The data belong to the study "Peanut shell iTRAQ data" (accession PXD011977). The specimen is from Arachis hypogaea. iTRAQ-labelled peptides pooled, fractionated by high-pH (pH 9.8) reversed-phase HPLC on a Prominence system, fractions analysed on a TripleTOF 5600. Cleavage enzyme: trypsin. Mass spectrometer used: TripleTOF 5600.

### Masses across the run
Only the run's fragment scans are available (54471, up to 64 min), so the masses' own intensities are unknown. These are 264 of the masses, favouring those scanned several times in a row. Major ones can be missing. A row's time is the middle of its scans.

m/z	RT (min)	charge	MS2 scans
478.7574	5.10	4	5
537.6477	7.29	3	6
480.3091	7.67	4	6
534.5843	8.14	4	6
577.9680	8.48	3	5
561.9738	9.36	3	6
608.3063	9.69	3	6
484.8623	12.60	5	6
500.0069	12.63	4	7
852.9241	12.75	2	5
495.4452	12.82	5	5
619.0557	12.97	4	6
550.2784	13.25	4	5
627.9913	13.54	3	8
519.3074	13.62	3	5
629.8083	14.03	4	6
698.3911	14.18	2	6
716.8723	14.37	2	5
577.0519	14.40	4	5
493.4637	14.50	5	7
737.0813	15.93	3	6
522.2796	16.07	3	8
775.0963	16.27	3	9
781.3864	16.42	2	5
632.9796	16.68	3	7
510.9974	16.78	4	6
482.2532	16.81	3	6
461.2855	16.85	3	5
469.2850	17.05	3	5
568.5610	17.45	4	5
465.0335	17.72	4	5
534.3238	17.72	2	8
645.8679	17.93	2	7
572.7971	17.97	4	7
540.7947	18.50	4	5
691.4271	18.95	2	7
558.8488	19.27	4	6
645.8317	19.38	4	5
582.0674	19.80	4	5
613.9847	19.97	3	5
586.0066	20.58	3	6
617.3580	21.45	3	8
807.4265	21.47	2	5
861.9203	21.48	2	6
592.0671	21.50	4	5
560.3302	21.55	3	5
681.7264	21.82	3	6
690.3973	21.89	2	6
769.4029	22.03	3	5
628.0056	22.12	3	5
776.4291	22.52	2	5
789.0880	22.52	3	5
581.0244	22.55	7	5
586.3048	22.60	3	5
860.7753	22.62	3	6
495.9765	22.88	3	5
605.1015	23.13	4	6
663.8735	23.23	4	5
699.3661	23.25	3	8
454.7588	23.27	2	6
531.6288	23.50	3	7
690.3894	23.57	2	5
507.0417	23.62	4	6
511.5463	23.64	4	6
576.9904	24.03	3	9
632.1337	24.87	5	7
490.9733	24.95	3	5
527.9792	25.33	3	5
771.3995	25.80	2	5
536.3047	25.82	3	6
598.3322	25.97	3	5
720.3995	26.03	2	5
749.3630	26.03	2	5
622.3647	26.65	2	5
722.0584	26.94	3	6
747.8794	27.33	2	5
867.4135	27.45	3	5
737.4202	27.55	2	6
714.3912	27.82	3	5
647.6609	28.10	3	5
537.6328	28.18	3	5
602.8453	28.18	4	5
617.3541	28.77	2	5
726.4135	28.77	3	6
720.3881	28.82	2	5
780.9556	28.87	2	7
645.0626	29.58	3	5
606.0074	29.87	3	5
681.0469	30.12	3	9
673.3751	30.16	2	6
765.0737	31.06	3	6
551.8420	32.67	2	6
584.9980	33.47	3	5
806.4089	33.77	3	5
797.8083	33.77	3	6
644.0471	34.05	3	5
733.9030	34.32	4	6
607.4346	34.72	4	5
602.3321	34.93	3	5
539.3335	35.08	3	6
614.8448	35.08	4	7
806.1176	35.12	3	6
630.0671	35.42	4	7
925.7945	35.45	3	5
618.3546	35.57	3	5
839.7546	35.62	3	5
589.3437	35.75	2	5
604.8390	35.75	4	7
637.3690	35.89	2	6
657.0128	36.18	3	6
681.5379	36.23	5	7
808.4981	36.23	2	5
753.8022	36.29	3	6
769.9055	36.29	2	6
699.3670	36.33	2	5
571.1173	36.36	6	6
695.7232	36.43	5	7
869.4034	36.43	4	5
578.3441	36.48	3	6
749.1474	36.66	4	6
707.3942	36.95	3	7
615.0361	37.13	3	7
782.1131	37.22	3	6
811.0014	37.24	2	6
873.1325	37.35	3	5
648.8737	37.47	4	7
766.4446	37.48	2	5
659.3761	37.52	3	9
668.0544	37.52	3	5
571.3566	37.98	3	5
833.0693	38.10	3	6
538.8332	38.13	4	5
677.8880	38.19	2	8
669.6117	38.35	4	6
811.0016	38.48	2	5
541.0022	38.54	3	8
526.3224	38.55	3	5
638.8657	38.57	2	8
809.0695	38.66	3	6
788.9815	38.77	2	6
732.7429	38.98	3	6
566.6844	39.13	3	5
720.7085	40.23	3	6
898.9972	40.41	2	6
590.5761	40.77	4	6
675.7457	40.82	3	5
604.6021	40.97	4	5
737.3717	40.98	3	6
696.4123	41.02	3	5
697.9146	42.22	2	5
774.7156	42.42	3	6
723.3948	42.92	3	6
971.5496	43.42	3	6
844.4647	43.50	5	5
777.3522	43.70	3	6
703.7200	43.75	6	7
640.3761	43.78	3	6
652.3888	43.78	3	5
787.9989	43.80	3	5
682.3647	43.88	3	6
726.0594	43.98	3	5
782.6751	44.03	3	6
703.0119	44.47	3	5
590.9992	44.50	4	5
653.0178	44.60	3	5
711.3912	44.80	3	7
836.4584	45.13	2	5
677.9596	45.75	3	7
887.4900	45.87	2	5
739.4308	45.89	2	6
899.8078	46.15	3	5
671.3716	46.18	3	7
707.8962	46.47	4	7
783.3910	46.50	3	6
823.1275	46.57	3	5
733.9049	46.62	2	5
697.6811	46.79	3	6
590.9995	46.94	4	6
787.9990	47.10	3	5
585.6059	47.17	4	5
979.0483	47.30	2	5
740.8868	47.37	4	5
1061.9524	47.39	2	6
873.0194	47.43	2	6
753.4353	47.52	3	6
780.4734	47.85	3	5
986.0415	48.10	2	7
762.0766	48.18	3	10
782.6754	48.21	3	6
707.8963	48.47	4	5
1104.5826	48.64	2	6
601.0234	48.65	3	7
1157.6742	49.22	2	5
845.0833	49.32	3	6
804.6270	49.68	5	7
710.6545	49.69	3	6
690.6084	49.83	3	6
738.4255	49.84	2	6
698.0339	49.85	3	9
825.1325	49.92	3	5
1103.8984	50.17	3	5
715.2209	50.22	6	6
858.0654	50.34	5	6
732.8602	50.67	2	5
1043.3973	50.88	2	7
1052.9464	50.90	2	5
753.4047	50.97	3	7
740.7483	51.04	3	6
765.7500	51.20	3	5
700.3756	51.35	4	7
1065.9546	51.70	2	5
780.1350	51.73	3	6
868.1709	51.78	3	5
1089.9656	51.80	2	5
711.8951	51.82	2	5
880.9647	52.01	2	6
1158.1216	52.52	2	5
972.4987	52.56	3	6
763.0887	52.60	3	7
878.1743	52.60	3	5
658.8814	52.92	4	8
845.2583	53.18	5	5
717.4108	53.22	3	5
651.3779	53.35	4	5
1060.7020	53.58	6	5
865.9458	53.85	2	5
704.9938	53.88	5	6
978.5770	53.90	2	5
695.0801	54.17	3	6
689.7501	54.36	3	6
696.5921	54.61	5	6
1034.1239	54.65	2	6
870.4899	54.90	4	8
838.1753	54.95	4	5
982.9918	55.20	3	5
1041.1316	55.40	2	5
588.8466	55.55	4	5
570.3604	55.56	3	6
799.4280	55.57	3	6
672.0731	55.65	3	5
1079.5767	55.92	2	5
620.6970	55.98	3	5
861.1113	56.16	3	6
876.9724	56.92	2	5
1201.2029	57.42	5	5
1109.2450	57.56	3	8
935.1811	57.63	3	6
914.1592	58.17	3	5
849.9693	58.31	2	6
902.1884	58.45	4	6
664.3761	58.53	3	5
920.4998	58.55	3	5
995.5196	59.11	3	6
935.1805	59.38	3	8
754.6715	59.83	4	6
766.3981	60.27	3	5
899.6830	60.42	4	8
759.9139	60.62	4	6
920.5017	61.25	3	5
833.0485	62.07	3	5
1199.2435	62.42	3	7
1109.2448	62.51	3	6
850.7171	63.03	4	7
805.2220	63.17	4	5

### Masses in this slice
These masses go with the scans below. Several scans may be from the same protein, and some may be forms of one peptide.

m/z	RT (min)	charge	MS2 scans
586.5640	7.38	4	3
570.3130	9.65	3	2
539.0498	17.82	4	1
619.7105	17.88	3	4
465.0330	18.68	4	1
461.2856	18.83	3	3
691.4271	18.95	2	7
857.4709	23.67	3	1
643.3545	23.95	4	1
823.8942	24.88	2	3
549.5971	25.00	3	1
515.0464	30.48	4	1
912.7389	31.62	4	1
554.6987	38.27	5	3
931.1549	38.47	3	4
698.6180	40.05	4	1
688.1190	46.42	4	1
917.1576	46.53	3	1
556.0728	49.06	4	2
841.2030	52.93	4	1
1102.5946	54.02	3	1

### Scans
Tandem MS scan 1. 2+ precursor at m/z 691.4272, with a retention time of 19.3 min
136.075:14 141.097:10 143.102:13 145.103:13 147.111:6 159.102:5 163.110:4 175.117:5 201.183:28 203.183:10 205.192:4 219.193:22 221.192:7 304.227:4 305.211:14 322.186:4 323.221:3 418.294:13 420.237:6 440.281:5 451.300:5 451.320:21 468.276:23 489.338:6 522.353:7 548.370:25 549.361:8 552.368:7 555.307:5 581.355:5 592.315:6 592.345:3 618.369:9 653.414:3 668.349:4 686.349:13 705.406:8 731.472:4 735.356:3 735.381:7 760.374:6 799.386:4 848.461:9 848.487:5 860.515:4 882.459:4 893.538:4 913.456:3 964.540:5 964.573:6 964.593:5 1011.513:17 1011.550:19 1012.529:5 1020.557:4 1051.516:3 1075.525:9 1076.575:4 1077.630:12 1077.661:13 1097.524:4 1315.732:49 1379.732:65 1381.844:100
Rank 1: [+304.2054]-LAEIEAK[+304.2054] - 85%
Fragment annotation: {"y1": 451.320, "b1": 418.294, "b3": 618.369, "y2": 522.353, "y6": 964.573, "b2": 489.338, "b5": 860.515, "y5": 893.538, "b4": 731.472}

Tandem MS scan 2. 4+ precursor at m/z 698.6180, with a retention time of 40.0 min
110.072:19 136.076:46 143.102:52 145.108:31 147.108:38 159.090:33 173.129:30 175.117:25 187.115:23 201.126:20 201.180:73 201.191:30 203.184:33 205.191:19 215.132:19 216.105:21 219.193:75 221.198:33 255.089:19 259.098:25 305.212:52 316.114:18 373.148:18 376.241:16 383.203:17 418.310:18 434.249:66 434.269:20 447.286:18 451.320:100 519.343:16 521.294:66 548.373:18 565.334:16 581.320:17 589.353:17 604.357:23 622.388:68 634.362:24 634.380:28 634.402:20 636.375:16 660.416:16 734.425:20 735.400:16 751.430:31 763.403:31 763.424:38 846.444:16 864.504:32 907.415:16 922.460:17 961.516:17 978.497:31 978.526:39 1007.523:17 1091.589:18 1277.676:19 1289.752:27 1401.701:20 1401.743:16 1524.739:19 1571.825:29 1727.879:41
Rank 1: [+304.2054]-ESLETNLEGLTVDEALEGNK[+304.2054] plus a sodium ion in place of a proton (+21.982 Da), site not determined - 45%; or [+304.2054]-ESLETNLEGLTVDEAIEGNK[+304.2054] + a sodium ion in place of a proton (+21.982 Da) (site open) - 45%
Fragment annotation (top candidate): {"y1": 451.320, "y3": 622.388, "b1": 434.249, "b2": 521.294, "whole tag": 305.212, "b13": 1727.879, "b4": 763.424, "y5": 864.504, "y4": 751.430, "b6": 978.497, "y12": 1571.825, "b3": 634.380, "y10": 1401.701, "b9": 1277.676, "b7": 1091.589, "b5-H2O": 846.444}

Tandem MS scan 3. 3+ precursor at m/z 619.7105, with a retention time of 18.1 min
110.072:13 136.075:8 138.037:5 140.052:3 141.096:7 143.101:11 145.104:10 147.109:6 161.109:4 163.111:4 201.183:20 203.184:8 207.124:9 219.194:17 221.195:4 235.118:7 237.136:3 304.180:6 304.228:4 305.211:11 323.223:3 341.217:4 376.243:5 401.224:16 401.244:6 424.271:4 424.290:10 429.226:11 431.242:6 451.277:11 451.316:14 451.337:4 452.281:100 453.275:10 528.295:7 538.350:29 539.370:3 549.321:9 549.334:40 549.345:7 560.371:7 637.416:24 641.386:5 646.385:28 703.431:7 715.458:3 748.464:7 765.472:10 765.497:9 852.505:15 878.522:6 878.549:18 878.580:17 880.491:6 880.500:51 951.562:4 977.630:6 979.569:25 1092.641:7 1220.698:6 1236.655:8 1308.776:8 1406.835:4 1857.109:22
Rank 1: [+304.2054]-FPPPHVIQVSK[+304.2054] - 99%
Fragment annotation: {"b1": 452.281, "b5": 880.500, "b2": 549.334, "y2": 538.350, "b3": 646.385, "b6": 979.569, "y3": 637.416, "p": 1857.109, "y5": 878.549, "a5": 852.505, "y1": 451.316, "imm H": 110.072, "whole tag": 305.211, "PPPH internal": 429.226, "a1": 424.290, "y4": 765.472, "PH-CO internal": 207.124, "y9": 1308.776, "y4-NH3": 748.464, "y10++": 703.431, "b7": 1092.641, "PH internal": 235.118, "PPPHV internal": 528.295, "y6": 977.630, "b8": 1220.698, "PPHV internal": 431.242, "b10": 1406.835, "VIQ internal": 341.217, "HV internal": 237.136}

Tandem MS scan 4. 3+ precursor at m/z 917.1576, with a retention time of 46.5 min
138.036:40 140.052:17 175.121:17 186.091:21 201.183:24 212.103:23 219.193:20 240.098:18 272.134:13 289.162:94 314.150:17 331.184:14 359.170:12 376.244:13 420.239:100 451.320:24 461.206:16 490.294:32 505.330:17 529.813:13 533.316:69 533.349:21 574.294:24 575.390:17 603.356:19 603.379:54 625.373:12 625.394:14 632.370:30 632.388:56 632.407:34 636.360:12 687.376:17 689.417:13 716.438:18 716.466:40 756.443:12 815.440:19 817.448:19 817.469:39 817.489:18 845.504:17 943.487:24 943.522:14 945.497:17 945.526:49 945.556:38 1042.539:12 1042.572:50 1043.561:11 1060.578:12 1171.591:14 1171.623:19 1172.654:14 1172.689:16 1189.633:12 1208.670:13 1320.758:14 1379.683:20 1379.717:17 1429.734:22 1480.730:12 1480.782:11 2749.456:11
Rank 1: [+304.2054]-AGGIIEQSFLPGGFSVEMSSK[+304.2054] - 85%
Fragment annotation: {"b4": 603.379, "b8-H2O": 1042.572, "b5": 716.466, "b3": 490.294, "y1": 451.320, "PGG internal": 212.103, "y11": 1429.734, "b6": 845.504, "b10": 1320.758, "b1": 376.244, "y3": 625.373, "b8": 1060.578, "b9-H2O": 1189.633, "PGGF internal": 359.170, "b8-NH3": 1043.561}

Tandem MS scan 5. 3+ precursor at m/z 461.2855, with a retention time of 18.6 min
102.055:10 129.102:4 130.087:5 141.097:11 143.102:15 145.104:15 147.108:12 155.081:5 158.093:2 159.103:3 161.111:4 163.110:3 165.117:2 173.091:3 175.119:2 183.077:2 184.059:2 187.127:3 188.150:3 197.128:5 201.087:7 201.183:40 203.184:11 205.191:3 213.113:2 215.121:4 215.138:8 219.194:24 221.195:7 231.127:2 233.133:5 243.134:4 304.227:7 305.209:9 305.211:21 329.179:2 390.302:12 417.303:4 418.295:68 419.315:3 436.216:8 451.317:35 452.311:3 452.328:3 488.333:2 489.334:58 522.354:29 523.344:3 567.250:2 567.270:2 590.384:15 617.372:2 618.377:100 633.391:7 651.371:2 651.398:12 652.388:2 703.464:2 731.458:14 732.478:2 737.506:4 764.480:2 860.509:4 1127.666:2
Same neutral mass as scan 1, in a different charge state. Recurring here: scan 1's b1, b2, b3, b4, b5, y1 and y2.
Rank 1: [+304.2054]-LAEIEAK[+304.2054] - 95%
Fragment annotation: {"b3": 618.377, "b1": 418.295, "b2": 489.334, "y1": 451.317, "y2": 522.354, "whole tag": 305.211, "a3": 590.384, "b4": 731.458, "a1": 390.302, "y3": 651.398, "imm E": 102.055, "EI-CO internal": 215.138, "y3-H2O": 633.391, "AE internal": 201.087, "EI internal": 243.134, "b5": 860.509, "AE-CO internal": 173.091, "a4": 703.464, "y4": 764.480, "AE-H2O internal": 183.077}

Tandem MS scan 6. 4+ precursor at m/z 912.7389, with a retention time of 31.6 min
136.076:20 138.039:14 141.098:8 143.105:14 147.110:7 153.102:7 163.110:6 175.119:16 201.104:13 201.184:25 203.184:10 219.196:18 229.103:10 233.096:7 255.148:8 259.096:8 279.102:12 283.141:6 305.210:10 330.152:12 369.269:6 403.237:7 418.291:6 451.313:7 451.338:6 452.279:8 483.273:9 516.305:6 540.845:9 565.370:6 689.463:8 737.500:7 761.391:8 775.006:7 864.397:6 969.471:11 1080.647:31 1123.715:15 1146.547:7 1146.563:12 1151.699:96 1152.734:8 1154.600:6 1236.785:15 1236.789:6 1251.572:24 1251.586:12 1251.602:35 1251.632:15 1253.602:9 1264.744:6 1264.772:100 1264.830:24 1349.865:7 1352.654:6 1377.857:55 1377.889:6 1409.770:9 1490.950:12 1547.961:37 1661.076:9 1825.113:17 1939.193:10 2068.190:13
Rank 1: [+304.2054]-K[+304.2054]TNQALIIGIYDELM[+15.9949]TPGQC[+57.0215]NM[+15.9949]IVER - 75%; or [+304.2054]-K[+304.2054]TNQALIIGIYDELM[+15.9949]TP[+15.9949]GQC[+57.0215]NMIVER - 15%
Fragment annotation (top candidate): {"b6": 1264.772, "b5": 1151.699, "b7": 1377.857, "b9": 1547.961, "b4": 1080.647, "imm Y": 136.076, "y1": 175.119, "a6": 1236.785, "b13": 2068.190, "b8": 1490.950, "whole tag": 305.210, "b4++": 540.845, "b10": 1661.076, "a7": 1349.865, "y3": 403.237, "b1": 737.500, "PGQ internal": 283.141, "y4": 516.305}

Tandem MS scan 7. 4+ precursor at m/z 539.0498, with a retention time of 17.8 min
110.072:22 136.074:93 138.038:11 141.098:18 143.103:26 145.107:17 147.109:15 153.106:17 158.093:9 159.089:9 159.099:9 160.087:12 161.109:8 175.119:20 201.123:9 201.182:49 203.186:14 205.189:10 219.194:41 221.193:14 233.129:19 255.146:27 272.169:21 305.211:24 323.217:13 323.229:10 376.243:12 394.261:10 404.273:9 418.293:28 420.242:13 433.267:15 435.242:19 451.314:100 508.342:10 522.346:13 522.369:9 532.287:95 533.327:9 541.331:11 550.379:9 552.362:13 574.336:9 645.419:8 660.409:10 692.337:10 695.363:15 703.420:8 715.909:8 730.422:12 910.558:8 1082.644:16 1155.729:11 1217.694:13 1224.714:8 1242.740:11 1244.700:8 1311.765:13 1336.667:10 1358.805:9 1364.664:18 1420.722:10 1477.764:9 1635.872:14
Rank 1: [+304.2054]-SLARPVLGGSSEYPYPR - 90%
Fragment annotation: {"y4": 532.287, "imm Y": 136.074, "y2-NH3": 255.146, "whole tag": 305.211, "y2": 272.169, "y1": 175.119, "y3": 435.242, "y5": 695.363, "b11-H2O": 1311.765, "b10": 1242.740, "b9": 1155.729, "b8-NH3++": 541.331, "y1-NH3": 158.093, "b10-H2O": 1224.714}

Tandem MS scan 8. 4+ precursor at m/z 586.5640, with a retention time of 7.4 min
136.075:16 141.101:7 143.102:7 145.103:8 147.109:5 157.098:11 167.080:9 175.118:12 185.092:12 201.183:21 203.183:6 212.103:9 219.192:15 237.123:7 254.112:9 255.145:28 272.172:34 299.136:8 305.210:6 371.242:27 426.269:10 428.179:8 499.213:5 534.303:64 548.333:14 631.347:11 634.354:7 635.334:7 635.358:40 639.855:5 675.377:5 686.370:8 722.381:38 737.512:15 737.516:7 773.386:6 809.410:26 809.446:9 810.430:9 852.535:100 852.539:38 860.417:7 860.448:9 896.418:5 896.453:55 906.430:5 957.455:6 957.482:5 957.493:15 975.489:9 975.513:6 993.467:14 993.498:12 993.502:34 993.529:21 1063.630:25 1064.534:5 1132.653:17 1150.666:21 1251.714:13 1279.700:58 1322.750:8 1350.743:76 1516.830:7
Rank 1: [+304.2054]-K[+304.2054]DPNSEAPSSSTYVPR - 99%
Fragment annotation: {"b7": 1350.743, "y4": 534.303, "b6": 1279.700, "y8": 896.453, "y5": 635.358, "b2": 852.539, "y6": 722.381, "y2": 272.172, "y9": 993.502, "y2-NH3": 255.145, "y3": 371.242, "y7": 809.410, "b4": 1063.630, "b5": 1150.666, "b5-H2O": 1132.653, "imm Y": 136.075, "b1": 737.512, "a6": 1251.714, "y1": 175.118, "PS internal": 185.092, "b6-H2O++": 631.347, "PS-CO internal": 157.098, "PN internal": 212.103, "y9-H2O": 975.489, "PS-H2O internal": 167.080, "PNS internal": 299.136, "a7": 1322.750, "PNSE internal": 428.179, "b9-H2O": 1516.830, "whole tag": 305.210, "PNSEA internal": 499.213, "y10": 1064.534}

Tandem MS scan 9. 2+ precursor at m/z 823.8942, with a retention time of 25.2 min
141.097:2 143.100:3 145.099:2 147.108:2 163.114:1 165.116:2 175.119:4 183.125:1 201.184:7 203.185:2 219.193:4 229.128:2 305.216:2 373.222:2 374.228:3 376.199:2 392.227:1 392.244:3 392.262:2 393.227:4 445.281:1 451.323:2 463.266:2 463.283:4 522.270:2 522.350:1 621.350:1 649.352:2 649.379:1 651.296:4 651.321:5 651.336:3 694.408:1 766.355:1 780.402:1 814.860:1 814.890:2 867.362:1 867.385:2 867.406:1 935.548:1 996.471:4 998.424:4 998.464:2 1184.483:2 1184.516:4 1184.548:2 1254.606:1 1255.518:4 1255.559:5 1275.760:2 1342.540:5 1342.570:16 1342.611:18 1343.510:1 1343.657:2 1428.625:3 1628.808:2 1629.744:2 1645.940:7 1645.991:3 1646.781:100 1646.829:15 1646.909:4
Rank 1: [+304.2054]-SAWMTDEEFAR - 99%
Fragment annotation: {"p": 1646.781, "y10": 1255.559, "y5": 651.321, "y8": 998.424, "y9": 1184.516, "y3": 393.227, "y1": 175.119, "b6": 996.471, "b2": 463.283, "b1": 392.244, "b3": 649.352, "p-H2O++": 814.890, "y4": 522.270, "whole tag": 305.216, "y7": 867.385, "y3-NH3": 376.199, "y2-NH3": 229.128, "b4": 780.402}

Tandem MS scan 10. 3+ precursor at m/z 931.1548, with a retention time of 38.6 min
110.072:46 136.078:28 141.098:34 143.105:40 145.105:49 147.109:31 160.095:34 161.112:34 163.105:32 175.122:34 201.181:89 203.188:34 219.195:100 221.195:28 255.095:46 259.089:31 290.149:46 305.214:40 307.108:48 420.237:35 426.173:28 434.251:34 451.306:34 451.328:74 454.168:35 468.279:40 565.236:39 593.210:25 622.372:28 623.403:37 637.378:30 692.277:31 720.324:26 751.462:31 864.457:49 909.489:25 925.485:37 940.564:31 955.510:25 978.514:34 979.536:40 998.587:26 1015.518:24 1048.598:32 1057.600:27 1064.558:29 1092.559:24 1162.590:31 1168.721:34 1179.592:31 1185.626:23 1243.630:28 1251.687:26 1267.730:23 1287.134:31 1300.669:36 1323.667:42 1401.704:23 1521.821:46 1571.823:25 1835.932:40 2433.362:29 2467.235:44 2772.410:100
Rank 1: unidentified

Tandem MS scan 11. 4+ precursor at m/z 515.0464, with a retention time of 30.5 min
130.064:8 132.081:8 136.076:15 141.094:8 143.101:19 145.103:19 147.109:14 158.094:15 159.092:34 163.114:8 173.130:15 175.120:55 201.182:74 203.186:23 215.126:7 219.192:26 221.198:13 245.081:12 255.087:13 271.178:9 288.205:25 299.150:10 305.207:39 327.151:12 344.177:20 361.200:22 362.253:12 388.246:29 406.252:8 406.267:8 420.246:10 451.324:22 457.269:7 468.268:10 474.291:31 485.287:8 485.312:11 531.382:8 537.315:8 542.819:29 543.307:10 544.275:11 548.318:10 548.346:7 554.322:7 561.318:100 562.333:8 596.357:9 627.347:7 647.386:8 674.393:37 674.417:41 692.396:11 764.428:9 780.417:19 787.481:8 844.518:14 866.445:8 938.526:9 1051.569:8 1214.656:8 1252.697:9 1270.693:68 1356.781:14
Rank 1: [+304.2054]-TMK[+304.2054]DEGIISLWR - 99%
Fragment annotation: {"y4": 561.318, "b6": 1270.693, "y1": 175.120, "y5": 674.393, "imm W": 159.092, "y3": 474.291, "b4++": 542.819, "y2": 361.200, "y2-NH3": 344.177, "y1-NH3": 158.094, "y7": 844.518, "DE internal": 245.081, "b3++": 485.312, "b7++": 692.396, "y4-H2O": 543.307, "b6-H2O": 1252.697, "b1": 406.267, "y6": 787.481, "b2": 537.315, "b6-NH3++": 627.347}

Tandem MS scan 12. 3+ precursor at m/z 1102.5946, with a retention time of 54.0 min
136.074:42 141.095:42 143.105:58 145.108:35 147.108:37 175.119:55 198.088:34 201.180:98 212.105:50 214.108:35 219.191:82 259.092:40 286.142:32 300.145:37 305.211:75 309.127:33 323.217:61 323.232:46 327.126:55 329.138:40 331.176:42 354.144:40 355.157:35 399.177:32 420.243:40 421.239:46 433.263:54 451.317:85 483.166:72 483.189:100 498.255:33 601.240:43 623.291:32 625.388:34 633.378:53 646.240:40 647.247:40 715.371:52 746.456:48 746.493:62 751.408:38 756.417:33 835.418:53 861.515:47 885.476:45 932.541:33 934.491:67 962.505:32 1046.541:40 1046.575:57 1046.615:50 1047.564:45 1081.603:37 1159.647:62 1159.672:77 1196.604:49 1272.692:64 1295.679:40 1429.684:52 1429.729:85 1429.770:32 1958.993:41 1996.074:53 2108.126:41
Relative to scan 4, this peptide measures about 556.31 Da heavier. The peaks in common include that scan's y1 and y11. Moved by the same mass: that scan's b1 to 932.541 (b6 here), b4 to 1159.672 (b9 here).
Rank 1: [+304.2054]-QSLIN[+0.9840]AGGIIEQSFLPGGFSVEMSSK[+304.2054] - 85%
Fragment annotation: {"y11": 1429.729, "y1": 451.317, "b9": 1159.672, "whole tag": 305.211, "b8": 1046.575, "b1": 433.263, "b3": 633.378, "y11++": 715.371, "PGG internal": 212.105, "b5": 861.515, "y5": 885.476, "y3": 625.388, "b6": 932.541, "y4": 756.417}

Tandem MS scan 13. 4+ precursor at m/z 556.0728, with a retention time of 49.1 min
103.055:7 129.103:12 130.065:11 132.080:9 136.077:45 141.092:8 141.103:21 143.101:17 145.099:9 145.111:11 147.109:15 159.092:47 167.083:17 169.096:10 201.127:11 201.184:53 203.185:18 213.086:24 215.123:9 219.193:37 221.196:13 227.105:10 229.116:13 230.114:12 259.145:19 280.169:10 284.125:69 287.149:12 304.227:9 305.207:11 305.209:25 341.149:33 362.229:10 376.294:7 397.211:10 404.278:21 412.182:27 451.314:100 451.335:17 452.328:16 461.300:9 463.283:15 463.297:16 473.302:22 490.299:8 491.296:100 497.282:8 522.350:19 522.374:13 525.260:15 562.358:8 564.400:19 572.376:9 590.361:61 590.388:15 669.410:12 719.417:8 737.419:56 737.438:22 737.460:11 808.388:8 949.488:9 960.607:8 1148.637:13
Rank 1: [+304.2054]-WVFPDQALPADLIK[+304.2054] - 65%
Fragment annotation: {"b1": 491.296, "y1": 451.314, "PAD internal": 284.125, "b2": 590.361, "imm W": 159.092, "PDQ internal": 341.149, "PDQA internal": 412.182, "b3": 737.438, "y2": 564.400, "a1": 463.297, "LPAD internal": 397.211, "y6": 960.607, "b3-H2O": 719.417, "a2": 562.358}

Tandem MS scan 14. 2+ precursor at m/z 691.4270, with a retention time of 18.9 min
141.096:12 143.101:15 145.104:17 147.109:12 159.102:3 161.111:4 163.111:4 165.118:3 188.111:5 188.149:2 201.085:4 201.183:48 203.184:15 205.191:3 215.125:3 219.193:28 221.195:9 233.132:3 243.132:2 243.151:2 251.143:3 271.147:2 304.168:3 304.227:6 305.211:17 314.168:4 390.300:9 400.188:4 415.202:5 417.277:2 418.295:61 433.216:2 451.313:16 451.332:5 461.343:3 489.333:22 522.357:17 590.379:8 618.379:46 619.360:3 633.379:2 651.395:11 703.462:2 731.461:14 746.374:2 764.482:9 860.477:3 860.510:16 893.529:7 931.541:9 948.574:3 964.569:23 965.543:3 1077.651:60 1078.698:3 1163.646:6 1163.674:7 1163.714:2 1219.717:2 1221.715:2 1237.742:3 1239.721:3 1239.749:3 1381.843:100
Same precursor as scan 1 and at about the same time. Shared peaks include scan 1's b2, b3, b4, b5, y1, y2, y5 and y6.
Rank 1: [+304.2054]-LAEIEAK[+304.2054] - 95%
Fragment annotation: {"p": 1381.843, "b1": 418.295, "b3": 618.379, "y6": 964.569, "b2": 489.333, "y2": 522.357, "whole tag": 305.211, "y1": 451.313, "b5": 860.510, "b4": 731.461, "y3": 651.395, "y4": 764.482, "b6": 931.541, "a1": 390.300, "a3": 590.379, "y5": 893.529, "a2": 461.343, "y3-H2O": 633.379, "a4": 703.462}

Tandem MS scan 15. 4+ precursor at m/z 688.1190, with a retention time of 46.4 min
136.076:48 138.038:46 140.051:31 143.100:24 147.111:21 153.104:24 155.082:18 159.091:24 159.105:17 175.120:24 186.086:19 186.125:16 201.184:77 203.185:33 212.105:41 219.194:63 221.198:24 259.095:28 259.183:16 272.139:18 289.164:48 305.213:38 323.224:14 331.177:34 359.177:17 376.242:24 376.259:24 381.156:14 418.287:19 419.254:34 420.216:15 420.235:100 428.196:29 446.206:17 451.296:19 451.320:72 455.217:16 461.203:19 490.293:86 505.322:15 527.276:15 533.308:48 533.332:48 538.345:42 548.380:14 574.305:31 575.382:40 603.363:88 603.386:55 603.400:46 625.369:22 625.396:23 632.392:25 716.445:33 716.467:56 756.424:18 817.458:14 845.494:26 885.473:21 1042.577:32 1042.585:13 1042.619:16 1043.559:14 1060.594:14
The same neutral mass as scan 4, in a different charge state and at about the same time. Recurring here: that scan's b3, b4, b5, b6, b8 and y1.
Rank 1: [+304.2054]-AGGIIEQSFLPGGFSVEMSSK[+304.2054] - 90%
Fragment annotation: {"b3": 490.293, "y1": 451.320, "b5": 716.467, "b4": 603.386, "y2": 538.345, "PGG internal": 212.105, "a4": 575.382, "whole tag": 305.213, "b6": 845.494, "y5": 885.473, "y4": 756.424, "PGGFS internal": 446.206, "y7-H2O++": 527.276, "b8": 1060.594, "b8-NH3": 1043.559, "b8-H2O": 1042.585}

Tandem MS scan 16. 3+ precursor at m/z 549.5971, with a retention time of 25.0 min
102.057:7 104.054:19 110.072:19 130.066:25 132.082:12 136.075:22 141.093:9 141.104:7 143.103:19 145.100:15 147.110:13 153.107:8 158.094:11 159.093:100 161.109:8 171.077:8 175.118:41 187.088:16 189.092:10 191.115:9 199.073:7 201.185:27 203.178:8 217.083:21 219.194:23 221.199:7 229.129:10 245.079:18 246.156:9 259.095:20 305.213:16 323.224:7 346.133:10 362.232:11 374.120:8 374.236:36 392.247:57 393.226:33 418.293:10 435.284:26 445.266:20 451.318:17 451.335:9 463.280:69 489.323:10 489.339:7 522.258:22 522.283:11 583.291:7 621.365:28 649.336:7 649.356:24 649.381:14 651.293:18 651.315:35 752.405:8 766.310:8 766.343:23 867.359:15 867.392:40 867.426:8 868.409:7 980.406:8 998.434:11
Same neutral mass as scan 9, in a different charge state and at about the same time. The peaks in common include that scan's b2, b3, y1, y3, y4, y5, y7 and y8.
Rank 1: [+304.2054]-SAWMTDEEFAR - 99%
Fragment annotation: {"imm W": 159.093, "b2": 463.280, "b1": 392.247, "y1": 175.118, "y7": 867.392, "y5": 651.315, "y3": 393.226, "a3": 621.365, "a2": 435.284, "b3": 649.356, "y6": 766.343, "y4": 522.258, "TD internal": 217.083, "EE internal": 259.095, "b2-H2O": 445.266, "imm M": 104.054, "DE internal": 245.079, "whole tag": 305.213, "y1-NH3": 158.094, "y8": 998.434, "y2-NH3": 229.129, "y2": 246.156, "DEE internal": 374.120, "y8-H2O": 980.406, "TD-H2O internal": 199.073, "imm E": 102.057}

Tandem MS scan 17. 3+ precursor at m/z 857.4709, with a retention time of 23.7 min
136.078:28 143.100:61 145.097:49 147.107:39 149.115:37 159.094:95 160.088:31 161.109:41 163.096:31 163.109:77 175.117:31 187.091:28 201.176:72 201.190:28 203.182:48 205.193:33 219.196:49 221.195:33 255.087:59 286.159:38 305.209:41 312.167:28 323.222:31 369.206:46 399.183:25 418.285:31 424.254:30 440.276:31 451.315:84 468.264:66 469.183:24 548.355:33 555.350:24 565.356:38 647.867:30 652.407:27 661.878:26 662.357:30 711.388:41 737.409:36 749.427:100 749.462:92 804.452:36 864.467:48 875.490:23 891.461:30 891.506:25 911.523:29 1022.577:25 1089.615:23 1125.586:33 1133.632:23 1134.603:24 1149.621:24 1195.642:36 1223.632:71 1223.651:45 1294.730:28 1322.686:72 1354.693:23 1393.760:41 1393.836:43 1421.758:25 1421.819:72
Rank 1: [+304.2054]-YGPNRPYAVVWVDPSNK[+304.2054] - 90%
Fragment annotation: {"y4": 749.427, "imm W": 159.094, "y1": 451.315, "b9": 1322.686, "b1": 468.264, "y5": 864.467, "b8": 1223.651, "whole tag": 305.209, "b10++": 711.388, "y2": 565.356, "a8": 1195.642, "a1": 440.276, "imm Y": 136.078, "b10": 1421.758, "b7-H2O": 1134.603, "y7": 1149.621}

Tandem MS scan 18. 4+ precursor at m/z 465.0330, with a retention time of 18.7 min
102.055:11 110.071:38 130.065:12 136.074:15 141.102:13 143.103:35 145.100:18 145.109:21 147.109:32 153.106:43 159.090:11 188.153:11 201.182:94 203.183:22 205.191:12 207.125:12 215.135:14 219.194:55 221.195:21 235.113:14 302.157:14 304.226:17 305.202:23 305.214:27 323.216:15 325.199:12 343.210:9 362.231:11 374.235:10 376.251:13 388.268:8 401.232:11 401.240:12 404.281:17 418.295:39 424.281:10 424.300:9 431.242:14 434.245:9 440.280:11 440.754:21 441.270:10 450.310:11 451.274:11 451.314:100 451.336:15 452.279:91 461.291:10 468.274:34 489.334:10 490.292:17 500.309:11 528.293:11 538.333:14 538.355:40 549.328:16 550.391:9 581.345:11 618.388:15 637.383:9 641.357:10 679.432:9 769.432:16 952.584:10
The same neutral mass as scan 3, at another charge. The peaks in common include scan 3's b1, b2, y1 and y2.
Rank 1: [+304.2054]-FPPPHVIQVSK[+304.2054] - 99%
Fragment annotation: {"y1": 451.314, "b1": 452.279, "y2": 538.355, "imm H": 110.071, "whole tag": 305.214, "b5++": 440.754, "b6++": 490.292, "b2": 549.328, "a3": 618.388, "PPHV internal": 431.242, "PPPHV internal": 528.293, "y4-H2O++": 374.235, "a1": 424.281}

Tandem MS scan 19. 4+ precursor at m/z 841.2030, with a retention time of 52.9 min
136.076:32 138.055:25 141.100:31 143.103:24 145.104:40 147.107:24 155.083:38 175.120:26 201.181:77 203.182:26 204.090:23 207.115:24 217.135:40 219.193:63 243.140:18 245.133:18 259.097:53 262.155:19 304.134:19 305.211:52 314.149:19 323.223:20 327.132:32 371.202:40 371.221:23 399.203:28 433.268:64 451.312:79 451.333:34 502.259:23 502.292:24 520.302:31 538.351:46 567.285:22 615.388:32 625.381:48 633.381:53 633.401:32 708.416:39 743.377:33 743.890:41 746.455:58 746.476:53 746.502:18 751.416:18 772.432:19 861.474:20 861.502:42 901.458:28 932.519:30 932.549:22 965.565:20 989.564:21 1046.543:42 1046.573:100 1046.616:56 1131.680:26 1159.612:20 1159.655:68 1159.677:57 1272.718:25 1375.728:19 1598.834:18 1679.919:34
Rank 1: [+304.2054]-QSLIN[+0.9840]AGGIIEQSFLPGPFSVEM[+15.9949]SSK[+304.2054] - 98%
Fragment annotation: {"b8": 1046.573, "y1": 451.312, "b9": 1159.655, "b1": 433.268, "b3": 633.381, "b4": 746.476, "whole tag": 305.211, "y3": 625.381, "y2": 538.351, "b5": 861.502, "y4-CH4SO": 708.416, "y11++": 743.377, "b3-H2O": 615.388, "b2": 520.302, "y5": 901.458, "PGPF internal": 399.203, "b2-H2O": 502.292, "b6": 932.549, "b7": 989.564, "y4": 772.432, "y12": 1598.834}

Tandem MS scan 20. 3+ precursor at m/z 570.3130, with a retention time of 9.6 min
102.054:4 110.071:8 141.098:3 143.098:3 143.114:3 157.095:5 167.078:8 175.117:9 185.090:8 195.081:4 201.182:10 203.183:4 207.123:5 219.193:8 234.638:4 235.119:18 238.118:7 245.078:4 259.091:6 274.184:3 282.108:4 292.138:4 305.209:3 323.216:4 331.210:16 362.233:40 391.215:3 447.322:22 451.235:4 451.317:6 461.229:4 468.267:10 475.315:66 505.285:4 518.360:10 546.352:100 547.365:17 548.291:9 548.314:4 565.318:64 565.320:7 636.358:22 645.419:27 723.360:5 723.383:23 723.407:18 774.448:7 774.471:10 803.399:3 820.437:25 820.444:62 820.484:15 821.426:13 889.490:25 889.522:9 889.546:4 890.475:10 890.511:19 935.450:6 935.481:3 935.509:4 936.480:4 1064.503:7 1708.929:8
Rank 1: [+304.2054]-GLAVEDPSAPHGVR - 99%
Fragment annotation: {"b3": 546.352, "b2": 475.315, "y8": 820.444, "b1": 362.233, "b4": 645.419, "b6": 889.490, "y7": 723.383, "a2": 447.322, "y6": 636.358, "PH internal": 235.119, "y3": 331.210, "b5": 774.471, "y4": 468.267, "a3": 518.360, "y5-NH3": 548.291, "y1": 175.117, "PS internal": 185.090, "imm H": 110.071, "p": 1708.929, "y5": 565.320, "y10": 1064.503, "PH-CO internal": 207.123, "GV internal": 157.095, "ED internal": 245.078, "PHG internal": 292.138, "y4-NH3": 451.235, "y4++": 234.638, "imm E": 102.054, "y2": 274.184, "whole tag": 305.209, "y9": 935.481}

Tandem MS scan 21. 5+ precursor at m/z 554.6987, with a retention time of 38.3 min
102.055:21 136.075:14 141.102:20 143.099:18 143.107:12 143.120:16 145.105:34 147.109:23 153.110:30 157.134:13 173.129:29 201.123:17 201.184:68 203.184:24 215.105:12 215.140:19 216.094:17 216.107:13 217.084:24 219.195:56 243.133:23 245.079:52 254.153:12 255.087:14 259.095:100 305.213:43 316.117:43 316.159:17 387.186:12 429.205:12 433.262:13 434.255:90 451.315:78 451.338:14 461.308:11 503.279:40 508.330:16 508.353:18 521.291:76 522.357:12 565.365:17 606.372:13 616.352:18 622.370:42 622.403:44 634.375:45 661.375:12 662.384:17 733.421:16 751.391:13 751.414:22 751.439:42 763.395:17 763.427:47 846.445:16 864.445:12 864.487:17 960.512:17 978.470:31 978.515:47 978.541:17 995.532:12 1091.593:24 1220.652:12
Rank 1: [+304.2054]-ESLETNLEGLTVDEALEGNK[+304.2054] - 50%; or [+304.2054]-ESLETNLEGLTVDEAIEGNK[+304.2054] - 50%
Fragment annotation (top candidate): {"b1": 434.255, "y1": 451.315, "b2": 521.291, "b6": 978.515, "b4": 763.427, "b3": 634.375, "DEA internal": 316.117, "whole tag": 305.213, "b2-H2O": 503.279, "b7": 1091.593, "y4": 751.414, "imm E": 102.055, "b3-H2O": 616.352, "b6-H2O": 960.512, "y2": 565.365, "y4-H2O": 733.421, "b5-H2O": 846.445, "a3": 606.372, "y16-NH3++": 995.532, "b8": 1220.652, "b5": 864.445}

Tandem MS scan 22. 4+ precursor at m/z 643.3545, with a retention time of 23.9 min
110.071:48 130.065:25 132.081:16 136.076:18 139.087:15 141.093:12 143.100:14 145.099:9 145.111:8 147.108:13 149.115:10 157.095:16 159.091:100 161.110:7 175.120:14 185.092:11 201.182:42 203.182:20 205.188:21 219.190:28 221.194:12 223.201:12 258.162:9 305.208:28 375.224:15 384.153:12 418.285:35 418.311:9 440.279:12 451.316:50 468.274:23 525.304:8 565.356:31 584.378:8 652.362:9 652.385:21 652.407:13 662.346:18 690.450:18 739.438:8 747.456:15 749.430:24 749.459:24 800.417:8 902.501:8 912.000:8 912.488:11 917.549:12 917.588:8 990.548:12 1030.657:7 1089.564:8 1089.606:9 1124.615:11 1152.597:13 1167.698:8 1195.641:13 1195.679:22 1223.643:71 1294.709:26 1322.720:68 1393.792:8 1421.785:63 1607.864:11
Same neutral mass as scan 17, in a different charge state and at about the same time. The peaks in common include scan 17's b1, b8, b10, y1 and y2.
Rank 1: [+304.2054]-YGPNRPYAVVWVDPSNK[+304.2054] - 99%
Fragment annotation: {"imm W": 159.091, "b8": 1223.643, "b9": 1322.720, "b10": 1421.785, "y1": 451.316, "y2": 565.356, "a9": 1294.709, "y4": 749.459, "b1": 468.274, "y3": 652.385, "imm Y": 136.076, "PS-CO internal": 157.095, "y4++": 375.224, "b7": 1152.597, "a8": 1195.641, "a1": 440.279, "a7": 1124.615, "PS internal": 185.092, "b11": 1607.864, "b2": 525.304, "a10": 1393.792}

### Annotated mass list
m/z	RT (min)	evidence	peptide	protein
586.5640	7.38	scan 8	[+304.2054]-K[+304.2054]DPNSEAPSSSTYVPR	Lipoxygenase (A0A6B9V5K7)
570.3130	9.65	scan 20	[+304.2054]-GLAVEDPSAPHGVR	Lipoxygenase (A0A6B9V5K7)
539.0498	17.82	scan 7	[+304.2054]-SLARPVLGGSSEYPYPR	a variant or close relative of Lipoxygenase (A0A6B9V5K7)
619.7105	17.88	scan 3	[+304.2054]-FPPPHVIQVSK[+304.2054]	Lipoxygenase (A0A6B9V5K7)
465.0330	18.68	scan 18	[+304.2054]-FPPPHVIQVSK[+304.2054]	Lipoxygenase (A0A6B9V5K7)
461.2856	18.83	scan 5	[+304.2054]-LAEIEAK[+304.2054]	Lipoxygenase (A0A6B9V5K7)
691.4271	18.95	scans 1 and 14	[+304.2054]-LAEIEAK[+304.2054]	Lipoxygenase (A0A6B9V5K7)
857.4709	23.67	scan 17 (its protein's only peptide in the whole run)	[+304.2054]-YGPNRPYAVVWVDPSNK[+304.2054]	C2 domain-containing protein (A0A445CZ41) (rests on one peptide)
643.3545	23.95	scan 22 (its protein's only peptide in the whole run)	[+304.2054]-YGPNRPYAVVWVDPSNK[+304.2054]	C2 domain-containing protein (A0A445CZ41) (rests on one peptide)
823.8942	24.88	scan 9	[+304.2054]-SAWMTDEEFAR	Lipoxygenase (A0A6B9V5K7)
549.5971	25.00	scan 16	[+304.2054]-SAWMTDEEFAR	Lipoxygenase (A0A6B9V5K7)
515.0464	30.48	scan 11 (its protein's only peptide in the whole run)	[+304.2054]-TMK[+304.2054]DEGIISLWR	ADP/ATP translocase (A0A444Y6B9) (rests on one peptide)
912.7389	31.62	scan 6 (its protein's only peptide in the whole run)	[+304.2054]-K[+304.2054]TNQALIIGIYDELM[+15.9949]TPGQC[+57.0215]NM[+15.9949]IVER (site uncertain)	Profilin (A0A444YVA5) (rests on one peptide)
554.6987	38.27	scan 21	[+304.2054]-ESLETNLEGLTVDEALEGNK[+304.2054] (I or L uncertain)	Lipoxygenase (A0A6B9V5K7)
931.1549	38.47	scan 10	unassigned	-
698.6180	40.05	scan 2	[+304.2054]-ESLETNLEGLTVDEALEGNK[+304.2054] and a sodium ion in place of a proton (+21.982 Da), position not fixed by the fragments (I or L uncertain)	Lipoxygenase (A0A6B9V5K7)
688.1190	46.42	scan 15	[+304.2054]-AGGIIEQSFLPGGFSVEMSSK[+304.2054]	Lipoxygenase (A0A6B9V5K7)
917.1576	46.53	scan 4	[+304.2054]-AGGIIEQSFLPGGFSVEMSSK[+304.2054]	Lipoxygenase (A0A6B9V5K7)
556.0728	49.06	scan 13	[+304.2054]-WVFPDQALPADLIK[+304.2054] (uncertain)	Lipoxygenase (A0A6B9V5K7), if the peptide is right
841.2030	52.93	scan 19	[+304.2054]-QSLIN[+0.9840]AGGIIEQSFLPGPFSVEM[+15.9949]SSK[+304.2054]	a variant or close relative of Lipoxygenase (A0A6B9V5K7)
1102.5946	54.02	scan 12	[+304.2054]-QSLIN[+0.9840]AGGIIEQSFLPGGFSVEMSSK[+304.2054]	Lipoxygenase (A0A6B9V5K7)

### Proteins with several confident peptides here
- Scans 1, 2, 3, 4, 5, 7, 8, 9, 12, 14, 15, 16, 18, 19, 20 and 21: 10 peptides of Lipoxygenase (DS421_19g647410, A0A6B9V5K7) or of its close relatives. Scan 13 may belong here too.